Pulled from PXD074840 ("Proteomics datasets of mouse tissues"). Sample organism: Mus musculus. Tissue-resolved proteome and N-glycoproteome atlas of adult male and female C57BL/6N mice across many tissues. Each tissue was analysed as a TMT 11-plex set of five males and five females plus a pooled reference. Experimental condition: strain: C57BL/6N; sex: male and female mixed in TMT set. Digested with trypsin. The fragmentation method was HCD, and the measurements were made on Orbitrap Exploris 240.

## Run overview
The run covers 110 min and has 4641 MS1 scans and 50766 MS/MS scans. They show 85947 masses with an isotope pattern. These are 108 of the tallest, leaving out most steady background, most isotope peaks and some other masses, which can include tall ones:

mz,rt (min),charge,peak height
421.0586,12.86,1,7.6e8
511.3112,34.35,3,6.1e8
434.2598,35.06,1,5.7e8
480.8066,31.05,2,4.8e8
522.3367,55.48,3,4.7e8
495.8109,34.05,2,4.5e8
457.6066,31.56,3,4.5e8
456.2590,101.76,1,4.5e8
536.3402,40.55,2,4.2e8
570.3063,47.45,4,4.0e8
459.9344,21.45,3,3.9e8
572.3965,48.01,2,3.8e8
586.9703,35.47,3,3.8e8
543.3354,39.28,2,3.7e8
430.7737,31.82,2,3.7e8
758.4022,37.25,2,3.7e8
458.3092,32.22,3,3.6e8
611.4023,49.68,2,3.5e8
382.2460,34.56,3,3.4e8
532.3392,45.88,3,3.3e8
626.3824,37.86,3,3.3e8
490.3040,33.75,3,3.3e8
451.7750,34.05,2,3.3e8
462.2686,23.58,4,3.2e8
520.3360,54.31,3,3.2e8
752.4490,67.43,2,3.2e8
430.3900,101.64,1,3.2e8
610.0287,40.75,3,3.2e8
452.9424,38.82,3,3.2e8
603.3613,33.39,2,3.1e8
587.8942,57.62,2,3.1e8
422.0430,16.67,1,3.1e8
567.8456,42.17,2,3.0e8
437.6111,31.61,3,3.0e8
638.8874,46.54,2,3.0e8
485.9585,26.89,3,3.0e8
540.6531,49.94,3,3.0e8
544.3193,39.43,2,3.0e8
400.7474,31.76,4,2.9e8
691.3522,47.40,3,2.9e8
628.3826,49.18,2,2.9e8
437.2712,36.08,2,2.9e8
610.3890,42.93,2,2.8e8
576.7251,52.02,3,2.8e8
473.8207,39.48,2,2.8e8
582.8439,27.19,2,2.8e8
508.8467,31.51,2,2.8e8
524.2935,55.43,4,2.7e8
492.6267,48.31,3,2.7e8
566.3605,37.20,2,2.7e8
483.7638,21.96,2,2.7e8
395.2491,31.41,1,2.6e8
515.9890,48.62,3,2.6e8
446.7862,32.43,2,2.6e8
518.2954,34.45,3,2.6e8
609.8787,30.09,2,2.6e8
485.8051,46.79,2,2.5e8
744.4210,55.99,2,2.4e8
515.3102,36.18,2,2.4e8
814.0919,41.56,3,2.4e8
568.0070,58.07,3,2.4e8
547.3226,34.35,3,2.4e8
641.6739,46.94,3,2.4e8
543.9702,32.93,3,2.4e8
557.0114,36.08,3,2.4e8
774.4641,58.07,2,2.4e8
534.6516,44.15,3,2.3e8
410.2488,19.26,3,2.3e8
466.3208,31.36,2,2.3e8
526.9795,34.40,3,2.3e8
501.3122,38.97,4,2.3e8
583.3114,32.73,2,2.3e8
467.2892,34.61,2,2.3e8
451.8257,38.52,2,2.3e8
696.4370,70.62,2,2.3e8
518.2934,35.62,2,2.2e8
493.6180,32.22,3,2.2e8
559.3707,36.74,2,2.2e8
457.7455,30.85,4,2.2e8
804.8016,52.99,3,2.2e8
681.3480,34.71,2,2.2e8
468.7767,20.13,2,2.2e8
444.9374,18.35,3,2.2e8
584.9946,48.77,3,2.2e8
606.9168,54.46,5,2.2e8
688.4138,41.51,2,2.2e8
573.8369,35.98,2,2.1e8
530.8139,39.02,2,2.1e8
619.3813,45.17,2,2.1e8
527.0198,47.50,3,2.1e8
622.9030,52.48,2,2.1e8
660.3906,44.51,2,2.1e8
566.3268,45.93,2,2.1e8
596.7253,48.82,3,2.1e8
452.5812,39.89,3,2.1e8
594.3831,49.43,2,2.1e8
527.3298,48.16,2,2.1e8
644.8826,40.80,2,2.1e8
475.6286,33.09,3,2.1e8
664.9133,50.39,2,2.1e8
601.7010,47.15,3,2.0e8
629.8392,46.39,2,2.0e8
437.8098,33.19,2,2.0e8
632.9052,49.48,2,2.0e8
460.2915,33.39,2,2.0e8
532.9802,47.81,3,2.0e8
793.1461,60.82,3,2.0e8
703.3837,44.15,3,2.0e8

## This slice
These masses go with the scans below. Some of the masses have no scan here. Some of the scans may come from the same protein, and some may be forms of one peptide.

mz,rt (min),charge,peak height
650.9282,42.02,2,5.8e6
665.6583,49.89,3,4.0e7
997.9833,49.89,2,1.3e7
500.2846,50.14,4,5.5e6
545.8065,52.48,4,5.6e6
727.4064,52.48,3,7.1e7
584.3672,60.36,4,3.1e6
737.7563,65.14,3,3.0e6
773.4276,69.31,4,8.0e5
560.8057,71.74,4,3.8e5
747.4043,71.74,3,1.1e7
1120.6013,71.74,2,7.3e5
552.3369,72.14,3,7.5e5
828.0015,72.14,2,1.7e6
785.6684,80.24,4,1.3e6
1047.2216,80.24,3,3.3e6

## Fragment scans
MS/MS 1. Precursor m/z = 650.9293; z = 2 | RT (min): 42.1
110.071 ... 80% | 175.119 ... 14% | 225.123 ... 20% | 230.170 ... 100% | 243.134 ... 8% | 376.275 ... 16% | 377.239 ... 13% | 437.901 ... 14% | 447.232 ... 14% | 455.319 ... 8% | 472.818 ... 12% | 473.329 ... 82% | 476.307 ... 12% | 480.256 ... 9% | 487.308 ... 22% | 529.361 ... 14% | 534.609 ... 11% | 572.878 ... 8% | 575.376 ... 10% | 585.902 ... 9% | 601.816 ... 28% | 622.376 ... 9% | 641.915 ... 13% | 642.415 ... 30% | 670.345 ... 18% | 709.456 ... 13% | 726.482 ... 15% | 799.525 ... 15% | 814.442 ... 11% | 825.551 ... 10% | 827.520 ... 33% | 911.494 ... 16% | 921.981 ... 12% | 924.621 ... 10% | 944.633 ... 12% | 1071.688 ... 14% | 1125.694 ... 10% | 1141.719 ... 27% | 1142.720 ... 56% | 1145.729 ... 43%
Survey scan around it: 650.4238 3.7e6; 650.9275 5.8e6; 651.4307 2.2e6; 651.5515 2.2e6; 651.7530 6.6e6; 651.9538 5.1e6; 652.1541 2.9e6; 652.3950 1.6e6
Best hit: [TMT6plex]-FVVPK[TMT6plex]PR
Posterior probability: 98%
Other contenders: nothing close
Protein: Solute carrier family 25 member 3 (Slc25a3, Q8VEM8)
Labelled peaks:
110.071 ... 80% [?] | 175.119 ... 14% [y(1)] | 225.123 ... 20% [?] | 230.170 ... 100% [whole tag] | 243.134 ... 8% [?] | 376.275 ... 16% [?] | 377.239 ... 13% [b(1)] | 437.901 ... 14% [?] | 447.232 ... 14% [?] | 455.319 ... 8% [?] | 472.818 ... 12% [?] | 473.329 ... 82% [?] | 476.307 ... 12% [b(2)] | 480.256 ... 9% [?] | 487.308 ... 22% [?] | 529.361 ... 14% [?] | 534.609 ... 11% [?] | 572.878 ... 8% [?] | 575.376 ... 10% [b(3)] | 585.902 ... 9% [?] | 601.816 ... 28% [?] | 622.376 ... 9% [?] | 641.915 ... 13% [?] | 642.415 ... 30% [parent-NH3++] | 670.345 ... 18% [?] | 709.456 ... 13% [y(4)-NH3] | 726.482 ... 15% [y(4)] | 799.525 ... 15% [?] | 814.442 ... 11% [?] | 825.551 ... 10% [y(5)] | 827.520 ... 33% [?] | 911.494 ... 16% [?] | 921.981 ... 12% [?] | 924.621 ... 10% [y(6)] | 944.633 ... 12% [?] | 1071.688 ... 14% [?] | 1125.694 ... 10% [?] | 1141.719 ... 27% [?] | 1142.720 ... 56% [?] | 1145.729 ... 43% [?]

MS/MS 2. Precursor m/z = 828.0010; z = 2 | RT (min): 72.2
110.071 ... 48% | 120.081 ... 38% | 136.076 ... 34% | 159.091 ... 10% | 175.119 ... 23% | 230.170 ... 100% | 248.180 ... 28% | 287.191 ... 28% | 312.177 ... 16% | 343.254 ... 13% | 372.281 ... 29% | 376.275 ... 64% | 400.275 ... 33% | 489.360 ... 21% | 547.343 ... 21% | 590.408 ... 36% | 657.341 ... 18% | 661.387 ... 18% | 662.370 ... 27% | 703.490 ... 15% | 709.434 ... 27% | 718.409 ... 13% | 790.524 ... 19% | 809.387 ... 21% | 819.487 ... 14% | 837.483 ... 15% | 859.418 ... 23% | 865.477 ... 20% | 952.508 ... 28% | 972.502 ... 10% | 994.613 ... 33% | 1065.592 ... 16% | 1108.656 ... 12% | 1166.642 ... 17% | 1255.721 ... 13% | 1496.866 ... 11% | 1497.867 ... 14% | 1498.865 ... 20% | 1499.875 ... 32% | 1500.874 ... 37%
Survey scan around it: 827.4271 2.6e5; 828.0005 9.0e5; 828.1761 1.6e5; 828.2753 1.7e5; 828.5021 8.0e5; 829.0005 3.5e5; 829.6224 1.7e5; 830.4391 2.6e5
Best hit: [TMT6plex]-GIFNGFSITLK[TMT6plex]
Posterior probability: 99%
Other contenders: nothing close
Protein: Solute carrier family 25 member 3 (Slc25a3, Q8VEM8)
Labelled peaks:
110.071 ... 48% [?] | 120.081 ... 38% [immonium F] | 136.076 ... 34% [?] | 159.091 ... 10% [?] | 175.119 ... 23% [?] | 230.170 ... 100% [whole tag] | 248.180 ... 28% [?] | 287.191 ... 28% [b(1)] | 312.177 ... 16% [?] | 343.254 ... 13% [?] | 372.281 ... 29% [a(2)] | 376.275 ... 64% [y(1)] | 400.275 ... 33% [b(2)] | 489.360 ... 21% [y(2)] | 547.343 ... 21% [b(3)] | 590.408 ... 36% [y(3)] | 657.341 ... 18% [?] | 661.387 ... 18% [b(4)] | 662.370 ... 27% [?] | 703.490 ... 15% [y(4)] | 709.434 ... 27% [?] | 718.409 ... 13% [b(5)] | 790.524 ... 19% [y(5)] | 809.387 ... 21% [?] | 819.487 ... 14% [parent-NH3++] | 837.483 ... 15% [a(6)] | 859.418 ... 23% [?] | 865.477 ... 20% [b(6)] | 952.508 ... 28% [b(7)] | 972.502 ... 10% [?] | 994.613 ... 33% [y(7)] | 1065.592 ... 16% [b(8)] | 1108.656 ... 12% [y(8)] | 1166.642 ... 17% [b(9)] | 1255.721 ... 13% [y(9)] | 1496.866 ... 11% [?] | 1497.867 ... 14% [?] | 1498.865 ... 20% [?] | 1499.875 ... 32% [?] | 1500.874 ... 37% [?]

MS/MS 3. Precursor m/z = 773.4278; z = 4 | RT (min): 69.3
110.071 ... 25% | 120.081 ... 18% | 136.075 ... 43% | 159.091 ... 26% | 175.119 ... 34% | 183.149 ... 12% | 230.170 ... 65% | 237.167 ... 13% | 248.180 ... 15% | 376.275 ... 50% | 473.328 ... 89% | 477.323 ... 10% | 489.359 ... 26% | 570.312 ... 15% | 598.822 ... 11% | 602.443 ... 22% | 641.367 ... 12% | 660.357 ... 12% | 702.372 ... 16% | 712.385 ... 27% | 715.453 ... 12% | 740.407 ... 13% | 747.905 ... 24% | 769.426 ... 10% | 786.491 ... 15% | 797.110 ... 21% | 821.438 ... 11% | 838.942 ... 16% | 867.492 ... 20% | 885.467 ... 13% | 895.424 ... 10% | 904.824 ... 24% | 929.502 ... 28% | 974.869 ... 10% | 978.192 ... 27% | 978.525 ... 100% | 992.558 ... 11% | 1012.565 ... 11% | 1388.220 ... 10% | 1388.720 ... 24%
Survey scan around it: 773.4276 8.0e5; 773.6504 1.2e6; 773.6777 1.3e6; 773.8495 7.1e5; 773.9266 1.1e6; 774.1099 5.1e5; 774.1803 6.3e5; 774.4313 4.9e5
Best hit: [TMT6plex]-MYK[TMT6plex]EEGLNAFYK[TMT6plex]GVAPLWMR
Posterior probability: 90%
Other contenders: nothing close
Protein: Solute carrier family 25 member 3 (Slc25a3, Q8VEM8)
Labelled peaks:
110.071 ... 25% [?] | 120.081 ... 18% [immonium F] | 136.075 ... 43% [immonium Y] | 159.091 ... 26% [immonium W] | 175.119 ... 34% [y(1)] | 183.149 ... 12% [?] | 230.170 ... 65% [whole tag] | 237.167 ... 13% [?] | 248.180 ... 15% [?] | 376.275 ... 50% [?] | 473.328 ... 89% [?] | 477.323 ... 10% [?] | 489.359 ... 26% [?] | 570.312 ... 15% [b(5)++] | 598.822 ... 11% [b(6)++] | 602.443 ... 22% [?] | 641.367 ... 12% [?] | 660.357 ... 12% [?] | 702.372 ... 16% [y(5)] | 712.385 ... 27% [b(8)++] | 715.453 ... 12% [?] | 740.407 ... 13% [b(13)+++] | 747.905 ... 24% [b(9)++] | 769.426 ... 10% [?] | 786.491 ... 15% [?] | 797.110 ... 21% [b(15)+++] | 821.438 ... 11% [b(10)++] | 838.942 ... 16% [?] | 867.492 ... 20% [?] | 885.467 ... 13% [?] | 895.424 ... 10% [?] | 904.824 ... 24% [?] | 929.502 ... 28% [y(8)] | 974.869 ... 10% [?] | 978.192 ... 27% [?] | 978.525 ... 100% [?] | 992.558 ... 11% [b(4)-H2O] | 1012.565 ... 11% [?] | 1388.220 ... 10% [?] | 1388.720 ... 24% [?]

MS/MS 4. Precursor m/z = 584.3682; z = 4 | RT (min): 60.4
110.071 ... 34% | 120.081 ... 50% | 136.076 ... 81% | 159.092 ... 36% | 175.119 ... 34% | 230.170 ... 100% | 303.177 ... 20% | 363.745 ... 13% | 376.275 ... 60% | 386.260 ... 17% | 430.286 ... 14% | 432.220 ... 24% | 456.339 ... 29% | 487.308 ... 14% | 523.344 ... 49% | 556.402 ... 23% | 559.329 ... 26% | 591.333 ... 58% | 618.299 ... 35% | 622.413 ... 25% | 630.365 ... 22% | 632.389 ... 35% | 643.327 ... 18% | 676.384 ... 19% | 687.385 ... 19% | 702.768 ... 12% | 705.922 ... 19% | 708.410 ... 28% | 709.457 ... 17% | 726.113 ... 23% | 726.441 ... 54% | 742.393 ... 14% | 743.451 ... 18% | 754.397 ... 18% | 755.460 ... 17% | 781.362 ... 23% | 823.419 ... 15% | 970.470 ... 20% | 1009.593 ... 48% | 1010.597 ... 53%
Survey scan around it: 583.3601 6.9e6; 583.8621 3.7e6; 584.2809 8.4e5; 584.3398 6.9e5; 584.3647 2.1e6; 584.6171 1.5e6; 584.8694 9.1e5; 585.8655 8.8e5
Best hit: [TMT6plex]-TVEALYK[TMT6plex]FVVPK[TMT6plex]PR
Posterior probability: 99%
Other contenders: nothing close
Protein: Solute carrier family 25 member 3 (Slc25a3, Q8VEM8)
Labelled peaks:
110.071 ... 34% [?] | 120.081 ... 50% [immonium F] | 136.076 ... 81% [immonium Y] | 159.092 ... 36% [?] | 175.119 ... 34% [y(1)] | 230.170 ... 100% [whole tag] | 303.177 ... 20% [?] | 363.745 ... 13% [y(4)++] | 376.275 ... 60% [?] | 386.260 ... 17% [?] | 430.286 ... 14% [b(2)] | 432.220 ... 24% [?] | 456.339 ... 29% [?] | 487.308 ... 14% [?] | 523.344 ... 49% [?] | 556.402 ... 23% [?] | 559.329 ... 26% [b(3)] | 591.333 ... 58% [?] | 618.299 ... 35% [?] | 622.413 ... 25% [?] | 630.365 ... 22% [b(4)] | 632.389 ... 35% [b(7)++] | 643.327 ... 18% [?] | 676.384 ... 19% [?] | 687.385 ... 19% [?] | 702.768 ... 12% [?] | 705.922 ... 19% [b(8)++] | 708.410 ... 28% [?] | 709.457 ... 17% [y(4)-NH3] | 726.113 ... 23% [?] | 726.441 ... 54% [?] | 742.393 ... 14% [?] | 743.451 ... 18% [b(5)] | 754.397 ... 18% [?] | 755.460 ... 17% [b(9)++] | 781.362 ... 23% [?] | 823.419 ... 15% [?] | 970.470 ... 20% [?] | 1009.593 ... 48% [?] | 1010.597 ... 53% [?]

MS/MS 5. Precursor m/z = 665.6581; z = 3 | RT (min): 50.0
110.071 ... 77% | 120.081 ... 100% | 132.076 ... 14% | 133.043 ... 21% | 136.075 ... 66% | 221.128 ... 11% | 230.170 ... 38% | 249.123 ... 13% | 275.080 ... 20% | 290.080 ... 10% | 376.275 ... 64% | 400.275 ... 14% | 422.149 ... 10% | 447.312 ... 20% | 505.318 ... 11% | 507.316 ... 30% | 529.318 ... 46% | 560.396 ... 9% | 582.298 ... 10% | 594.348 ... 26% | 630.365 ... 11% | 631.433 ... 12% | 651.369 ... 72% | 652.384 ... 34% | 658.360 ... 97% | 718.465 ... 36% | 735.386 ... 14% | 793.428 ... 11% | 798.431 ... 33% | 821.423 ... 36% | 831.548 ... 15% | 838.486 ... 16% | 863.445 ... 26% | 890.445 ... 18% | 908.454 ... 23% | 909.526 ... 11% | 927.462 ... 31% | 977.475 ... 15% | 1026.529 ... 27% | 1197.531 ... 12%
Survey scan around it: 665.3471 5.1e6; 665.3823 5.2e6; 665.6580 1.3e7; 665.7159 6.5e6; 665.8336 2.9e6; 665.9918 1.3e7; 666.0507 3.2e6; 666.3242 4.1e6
Best hit: [TMT6plex]-AVEEYSC[Carbamidomethyl]EFGSMK[TMT6plex]
Posterior probability: 99%
Other contenders: nothing close
Protein: Solute carrier family 25 member 3 (Slc25a3, Q8VEM8)
Labelled peaks:
110.071 ... 77% [?] | 120.081 ... 100% [immonium F] | 132.076 ... 14% [?] | 133.043 ... 21% [immonium C(cam)] | 136.075 ... 66% [immonium Y] | 221.128 ... 11% [?] | 230.170 ... 38% [whole tag] | 249.123 ... 13% [?] | 275.080 ... 20% [?] | 290.080 ... 10% [C[Carbamidomethyl]E internal] | 376.275 ... 64% [y(1)] | 400.275 ... 14% [b(2)] | 422.149 ... 10% [?] | 447.312 ... 20% [?] | 505.318 ... 11% [?] | 507.316 ... 30% [y(2)] | 529.318 ... 46% [b(3)] | 560.396 ... 9% [?] | 582.298 ... 10% [?] | 594.348 ... 26% [y(3)] | 630.365 ... 11% [a(4)] | 631.433 ... 12% [?] | 651.369 ... 72% [y(4)] | 652.384 ... 34% [?] | 658.360 ... 97% [b(4)] | 718.465 ... 36% [?] | 735.386 ... 14% [?] | 793.428 ... 11% [a(5)] | 798.431 ... 33% [y(5)] | 821.423 ... 36% [b(5)] | 831.548 ... 15% [?] | 838.486 ... 16% [?] | 863.445 ... 26% [?] | 890.445 ... 18% [b(6)-H2O] | 908.454 ... 23% [b(6)] | 909.526 ... 11% [?] | 927.462 ... 31% [?] | 977.475 ... 15% [?] | 1026.529 ... 27% [?] | 1197.531 ... 12% [b(8)]

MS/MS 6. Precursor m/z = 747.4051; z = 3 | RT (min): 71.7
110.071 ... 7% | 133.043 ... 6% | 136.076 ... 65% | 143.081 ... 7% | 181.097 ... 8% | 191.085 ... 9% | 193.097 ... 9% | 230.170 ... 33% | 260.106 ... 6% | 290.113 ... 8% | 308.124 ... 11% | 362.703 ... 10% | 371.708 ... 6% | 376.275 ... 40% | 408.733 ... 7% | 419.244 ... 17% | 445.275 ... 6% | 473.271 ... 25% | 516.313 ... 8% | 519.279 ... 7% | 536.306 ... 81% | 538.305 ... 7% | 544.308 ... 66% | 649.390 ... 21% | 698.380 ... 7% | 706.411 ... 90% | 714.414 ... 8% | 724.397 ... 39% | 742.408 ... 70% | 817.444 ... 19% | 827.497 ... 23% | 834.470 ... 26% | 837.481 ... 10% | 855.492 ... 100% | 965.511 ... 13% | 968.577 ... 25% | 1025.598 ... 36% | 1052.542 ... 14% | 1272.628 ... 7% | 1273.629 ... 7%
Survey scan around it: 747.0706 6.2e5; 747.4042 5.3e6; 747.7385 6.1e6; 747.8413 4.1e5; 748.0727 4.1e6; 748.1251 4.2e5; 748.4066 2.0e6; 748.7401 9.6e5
Best hit: [TMT6plex]-GWAPTLIGYSMQGLC[Carbamidomethyl]K[TMT6plex]
Posterior probability: 99%
Other contenders: nothing close
Protein: Solute carrier family 25 member 3 (Slc25a3, Q8VEM8)
Labelled peaks:
110.071 ... 7% [?] | 133.043 ... 6% [immonium C(cam)] | 136.076 ... 65% [immonium Y] | 143.081 ... 7% [?] | 181.097 ... 8% [?] | 191.085 ... 9% [?] | 193.097 ... 9% [?] | 230.170 ... 33% [whole tag] | 260.106 ... 6% [MQ internal] | 290.113 ... 8% [GYS-H2O internal] | 308.124 ... 11% [GYS internal] | 362.703 ... 10% [?] | 371.708 ... 6% [?] | 376.275 ... 40% [y(1)] | 408.733 ... 7% [?] | 419.244 ... 17% [?] | 445.275 ... 6% [a(2)] | 473.271 ... 25% [b(2)] | 516.313 ... 8% [a(3)] | 519.279 ... 7% [y(2)-NH3] | 536.306 ... 81% [y(2)] | 538.305 ... 7% [?] | 544.308 ... 66% [b(3)] | 649.390 ... 21% [y(3)] | 698.380 ... 7% [?] | 706.411 ... 90% [y(4)] | 714.414 ... 8% [a(5)] | 724.397 ... 39% [b(5)-H2O] | 742.408 ... 70% [b(5)] | 817.444 ... 19% [y(5)-NH3] | 827.497 ... 23% [a(6)] | 834.470 ... 26% [y(5)] | 837.481 ... 10% [b(6)-H2O] | 855.492 ... 100% [b(6)] | 965.511 ... 13% [y(6)] | 968.577 ... 25% [b(7)] | 1025.598 ... 36% [b(8)] | 1052.542 ... 14% [y(7)] | 1272.628 ... 7% [y(9)] | 1273.629 ... 7% [y(9) isotope]

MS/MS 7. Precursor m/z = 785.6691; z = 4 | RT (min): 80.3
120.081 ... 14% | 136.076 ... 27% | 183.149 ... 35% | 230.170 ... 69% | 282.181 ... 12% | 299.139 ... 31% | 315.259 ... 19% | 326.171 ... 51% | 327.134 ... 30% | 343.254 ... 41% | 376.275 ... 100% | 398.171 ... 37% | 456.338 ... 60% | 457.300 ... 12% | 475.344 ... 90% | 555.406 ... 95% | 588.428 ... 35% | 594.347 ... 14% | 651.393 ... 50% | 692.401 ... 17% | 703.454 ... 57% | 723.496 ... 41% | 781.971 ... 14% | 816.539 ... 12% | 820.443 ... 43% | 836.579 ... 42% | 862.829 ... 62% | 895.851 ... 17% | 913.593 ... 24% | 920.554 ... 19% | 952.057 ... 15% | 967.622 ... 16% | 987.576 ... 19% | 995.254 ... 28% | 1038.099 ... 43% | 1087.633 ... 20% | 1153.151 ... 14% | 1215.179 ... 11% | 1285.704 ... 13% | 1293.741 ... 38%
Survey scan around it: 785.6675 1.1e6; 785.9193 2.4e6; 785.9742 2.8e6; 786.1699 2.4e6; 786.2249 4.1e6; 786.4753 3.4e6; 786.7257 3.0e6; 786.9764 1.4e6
Best hit: YYALC[Carbamidomethyl]GFGGVLSC[Carbamidomethyl]GLTHTAVVPLDLVK[TMT6plex]
Posterior probability: 90%
Other contenders: nothing close
Protein: Solute carrier family 25 member 3 (Slc25a3, Q8VEM8)
Labelled peaks:
120.081 ... 14% [immonium F] | 136.076 ... 27% [immonium Y] | 183.149 ... 35% [?] | 230.170 ... 69% [whole tag] | 282.181 ... 12% [?] | 299.139 ... 31% [a(2)] | 315.259 ... 19% [?] | 326.171 ... 51% [PLD internal] | 327.134 ... 30% [b(2)] | 343.254 ... 41% [?] | 376.275 ... 100% [y(1)] | 398.171 ... 37% [b(3)] | 456.338 ... 60% [?] | 457.300 ... 12% [y(6)++] | 475.344 ... 90% [y(2)] | 555.406 ... 95% [?] | 588.428 ... 35% [y(3)] | 594.347 ... 14% [?] | 651.393 ... 50% [?] | 692.401 ... 17% [?] | 703.454 ... 57% [y(4)] | 723.496 ... 41% [?] | 781.971 ... 14% [?] | 816.539 ... 12% [y(5)] | 820.443 ... 43% [?] | 836.579 ... 42% [?] | 862.829 ... 62% [?] | 895.851 ... 17% [?] | 913.593 ... 24% [y(6)] | 920.554 ... 19% [?] | 952.057 ... 15% [?] | 967.622 ... 16% [?] | 987.576 ... 19% [?] | 995.254 ... 28% [?] | 1038.099 ... 43% [?] | 1087.633 ... 20% [?] | 1153.151 ... 14% [?] | 1215.179 ... 11% [?] | 1285.704 ... 13% [?] | 1293.741 ... 38% [?]

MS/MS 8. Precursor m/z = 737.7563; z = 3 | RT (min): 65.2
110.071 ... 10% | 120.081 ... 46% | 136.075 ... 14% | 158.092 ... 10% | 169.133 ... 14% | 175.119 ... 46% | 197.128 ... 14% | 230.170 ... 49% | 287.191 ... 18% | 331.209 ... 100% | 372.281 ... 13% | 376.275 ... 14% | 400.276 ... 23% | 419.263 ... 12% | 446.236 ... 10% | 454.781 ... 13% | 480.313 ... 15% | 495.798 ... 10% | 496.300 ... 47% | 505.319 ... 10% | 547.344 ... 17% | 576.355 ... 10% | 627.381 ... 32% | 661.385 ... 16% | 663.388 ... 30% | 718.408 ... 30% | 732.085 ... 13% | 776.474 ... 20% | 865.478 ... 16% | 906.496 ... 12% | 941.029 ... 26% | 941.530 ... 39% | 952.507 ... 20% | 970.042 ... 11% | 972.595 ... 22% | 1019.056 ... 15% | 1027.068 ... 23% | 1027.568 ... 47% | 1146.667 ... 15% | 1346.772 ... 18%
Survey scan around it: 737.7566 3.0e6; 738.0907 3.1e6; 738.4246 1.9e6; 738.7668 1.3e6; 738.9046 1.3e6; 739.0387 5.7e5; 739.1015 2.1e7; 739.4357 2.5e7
Against scan 2, the neutral mass is about 556.26 Da heavier. The peaks in common include scan 2's b(1), b(2), b(3), b(4), b(5), b(6) and b(7). Moved by the same mass: that scan's y(3) to 1146.667 (y(8) here), y(5) to 1346.772 (y(10) here).
Best hit: [TMT6plex]-GIFNGFSITLK[TMT6plex]EDGVR
Posterior probability: 99%
Other contenders: nothing close
Protein: Solute carrier family 25 member 3 (Slc25a3, Q8VEM8)
Labelled peaks:
110.071 ... 10% [?] | 120.081 ... 46% [immonium F] | 136.075 ... 14% [?] | 158.092 ... 10% [y(1)-NH3] | 169.133 ... 14% [?] | 175.119 ... 46% [y(1)] | 197.128 ... 14% [?] | 230.170 ... 49% [whole tag] | 287.191 ... 18% [b(1)] | 331.209 ... 100% [y(3)] | 372.281 ... 13% [a(2)] | 376.275 ... 14% [?] | 400.276 ... 23% [b(2)] | 419.263 ... 12% [?] | 446.236 ... 10% [y(4)] | 454.781 ... 13% [?] | 480.313 ... 15% [?] | 495.798 ... 10% [?] | 496.300 ... 47% [?] | 505.319 ... 10% [?] | 547.344 ... 17% [b(3)] | 576.355 ... 10% [?] | 627.381 ... 32% [?] | 661.385 ... 16% [b(4)] | 663.388 ... 30% [?] | 718.408 ... 30% [b(5)] | 732.085 ... 13% [parent-NH3+++] | 776.474 ... 20% [?] | 865.478 ... 16% [b(6)] | 906.496 ... 12% [y(14)++] | 941.029 ... 26% [b(13)++] | 941.530 ... 39% [b(13)++ isotope] | 952.507 ... 20% [b(7)] | 970.042 ... 11% [?] | 972.595 ... 22% [?] | 1019.056 ... 15% [?] | 1027.068 ... 23% [?] | 1027.568 ... 47% [?] | 1146.667 ... 15% [y(8)] | 1346.772 ... 18% [y(10)]

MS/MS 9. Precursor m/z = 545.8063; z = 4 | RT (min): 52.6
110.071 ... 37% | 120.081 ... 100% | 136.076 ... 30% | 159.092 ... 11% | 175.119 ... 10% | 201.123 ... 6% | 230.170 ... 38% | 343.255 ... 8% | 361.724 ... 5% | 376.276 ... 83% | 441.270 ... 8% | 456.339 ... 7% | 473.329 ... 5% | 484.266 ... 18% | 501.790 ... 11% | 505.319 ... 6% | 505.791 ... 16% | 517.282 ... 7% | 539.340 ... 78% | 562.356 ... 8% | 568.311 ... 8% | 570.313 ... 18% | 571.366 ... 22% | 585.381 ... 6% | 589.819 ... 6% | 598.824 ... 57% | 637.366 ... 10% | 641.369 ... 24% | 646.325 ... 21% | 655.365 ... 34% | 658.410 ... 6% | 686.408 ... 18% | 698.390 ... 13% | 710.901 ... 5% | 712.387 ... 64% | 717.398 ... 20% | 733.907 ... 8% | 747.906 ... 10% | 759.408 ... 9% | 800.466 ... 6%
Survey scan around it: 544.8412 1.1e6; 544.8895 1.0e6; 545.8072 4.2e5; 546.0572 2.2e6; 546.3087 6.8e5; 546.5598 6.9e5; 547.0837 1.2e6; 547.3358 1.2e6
Against scan 3, this peptide measures about 910.49 Da lighter. Shared peaks include that scan's b(5)++, b(6)++, b(8)++ and b(9)++.
Best hit: [TMT6plex]-MYK[TMT6plex]EEGLNAFYK[TMT6plex]
Posterior probability: 99%
Other contenders: nothing close
Protein: Solute carrier family 25 member 3 (Slc25a3, Q8VEM8)
Labelled peaks:
110.071 ... 37% [?] | 120.081 ... 100% [immonium F] | 136.076 ... 30% [immonium Y] | 159.092 ... 11% [?] | 175.119 ... 10% [?] | 201.123 ... 6% [?] | 230.170 ... 38% [whole tag] | 343.255 ... 8% [?] | 361.724 ... 5% [?] | 376.276 ... 83% [y(1)] | 441.270 ... 8% [b(3)++] | 456.339 ... 7% [?] | 473.329 ... 5% [?] | 484.266 ... 18% [?] | 501.790 ... 11% [?] | 505.319 ... 6% [?] | 505.791 ... 16% [b(4)++] | 517.282 ... 7% [?] | 539.340 ... 78% [y(2)] | 562.356 ... 8% [?] | 568.311 ... 8% [?] | 570.313 ... 18% [b(5)++] | 571.366 ... 22% [?] | 585.381 ... 6% [?] | 589.819 ... 6% [b(6)-H2O++] | 598.824 ... 57% [b(6)++] | 637.366 ... 10% [?] | 641.369 ... 24% [?] | 646.325 ... 21% [?] | 655.365 ... 34% [b(7)++] | 658.410 ... 6% [?] | 686.408 ... 18% [y(3)] | 698.390 ... 13% [?] | 710.901 ... 5% [?] | 712.387 ... 64% [b(8)++] | 717.398 ... 20% [?] | 733.907 ... 8% [?] | 747.906 ... 10% [b(9)++] | 759.408 ... 9% [?] | 800.466 ... 6% [?]

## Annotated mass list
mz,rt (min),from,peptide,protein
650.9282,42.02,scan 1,[TMT6plex]-FVVPK[TMT6plex]PR,Slc25a3
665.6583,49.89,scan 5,[TMT6plex]-AVEEYSC[Carbamidomethyl]EFGSMK[TMT6plex],Slc25a3
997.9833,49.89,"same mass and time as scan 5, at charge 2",[TMT6plex]-AVEEYSC[Carbamidomethyl]EFGSMK[TMT6plex],Slc25a3
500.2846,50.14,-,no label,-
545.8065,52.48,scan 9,[TMT6plex]-MYK[TMT6plex]EEGLNAFYK[TMT6plex],Slc25a3
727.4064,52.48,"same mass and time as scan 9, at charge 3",[TMT6plex]-MYK[TMT6plex]EEGLNAFYK[TMT6plex],Slc25a3
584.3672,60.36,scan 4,[TMT6plex]-TVEALYK[TMT6plex]FVVPK[TMT6plex]PR,Slc25a3
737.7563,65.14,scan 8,[TMT6plex]-GIFNGFSITLK[TMT6plex]EDGVR,Slc25a3
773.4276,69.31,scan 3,[TMT6plex]-MYK[TMT6plex]EEGLNAFYK[TMT6plex]GVAPLWMR,Slc25a3
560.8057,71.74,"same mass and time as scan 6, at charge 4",[TMT6plex]-GWAPTLIGYSMQGLC[Carbamidomethyl]K[TMT6plex],Slc25a3
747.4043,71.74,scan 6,[TMT6plex]-GWAPTLIGYSMQGLC[Carbamidomethyl]K[TMT6plex],Slc25a3
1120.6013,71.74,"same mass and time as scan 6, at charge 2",[TMT6plex]-GWAPTLIGYSMQGLC[Carbamidomethyl]K[TMT6plex],Slc25a3
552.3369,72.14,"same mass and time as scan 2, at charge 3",[TMT6plex]-GIFNGFSITLK[TMT6plex],Slc25a3
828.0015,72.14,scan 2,[TMT6plex]-GIFNGFSITLK[TMT6plex],Slc25a3
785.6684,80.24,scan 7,YYALC[Carbamidomethyl]GFGGVLSC[Carbamidomethyl]GLTHTAVVPLDLVK[TMT6plex],Slc25a3
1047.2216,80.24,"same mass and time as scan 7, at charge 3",YYALC[Carbamidomethyl]GFGGVLSC[Carbamidomethyl]GLTHTAVVPLDLVK[TMT6plex],Slc25a3

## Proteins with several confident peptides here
- Scans 1, 2, 3, 4, 5, 6, 7, 8 and 9: 9 peptides of Solute carrier family 25 member 3 (Slc25a3, Q8VEM8). These scans cover residues 46-85, 97-112, 117-132, 202-221 and 236-249 of its 357 residues.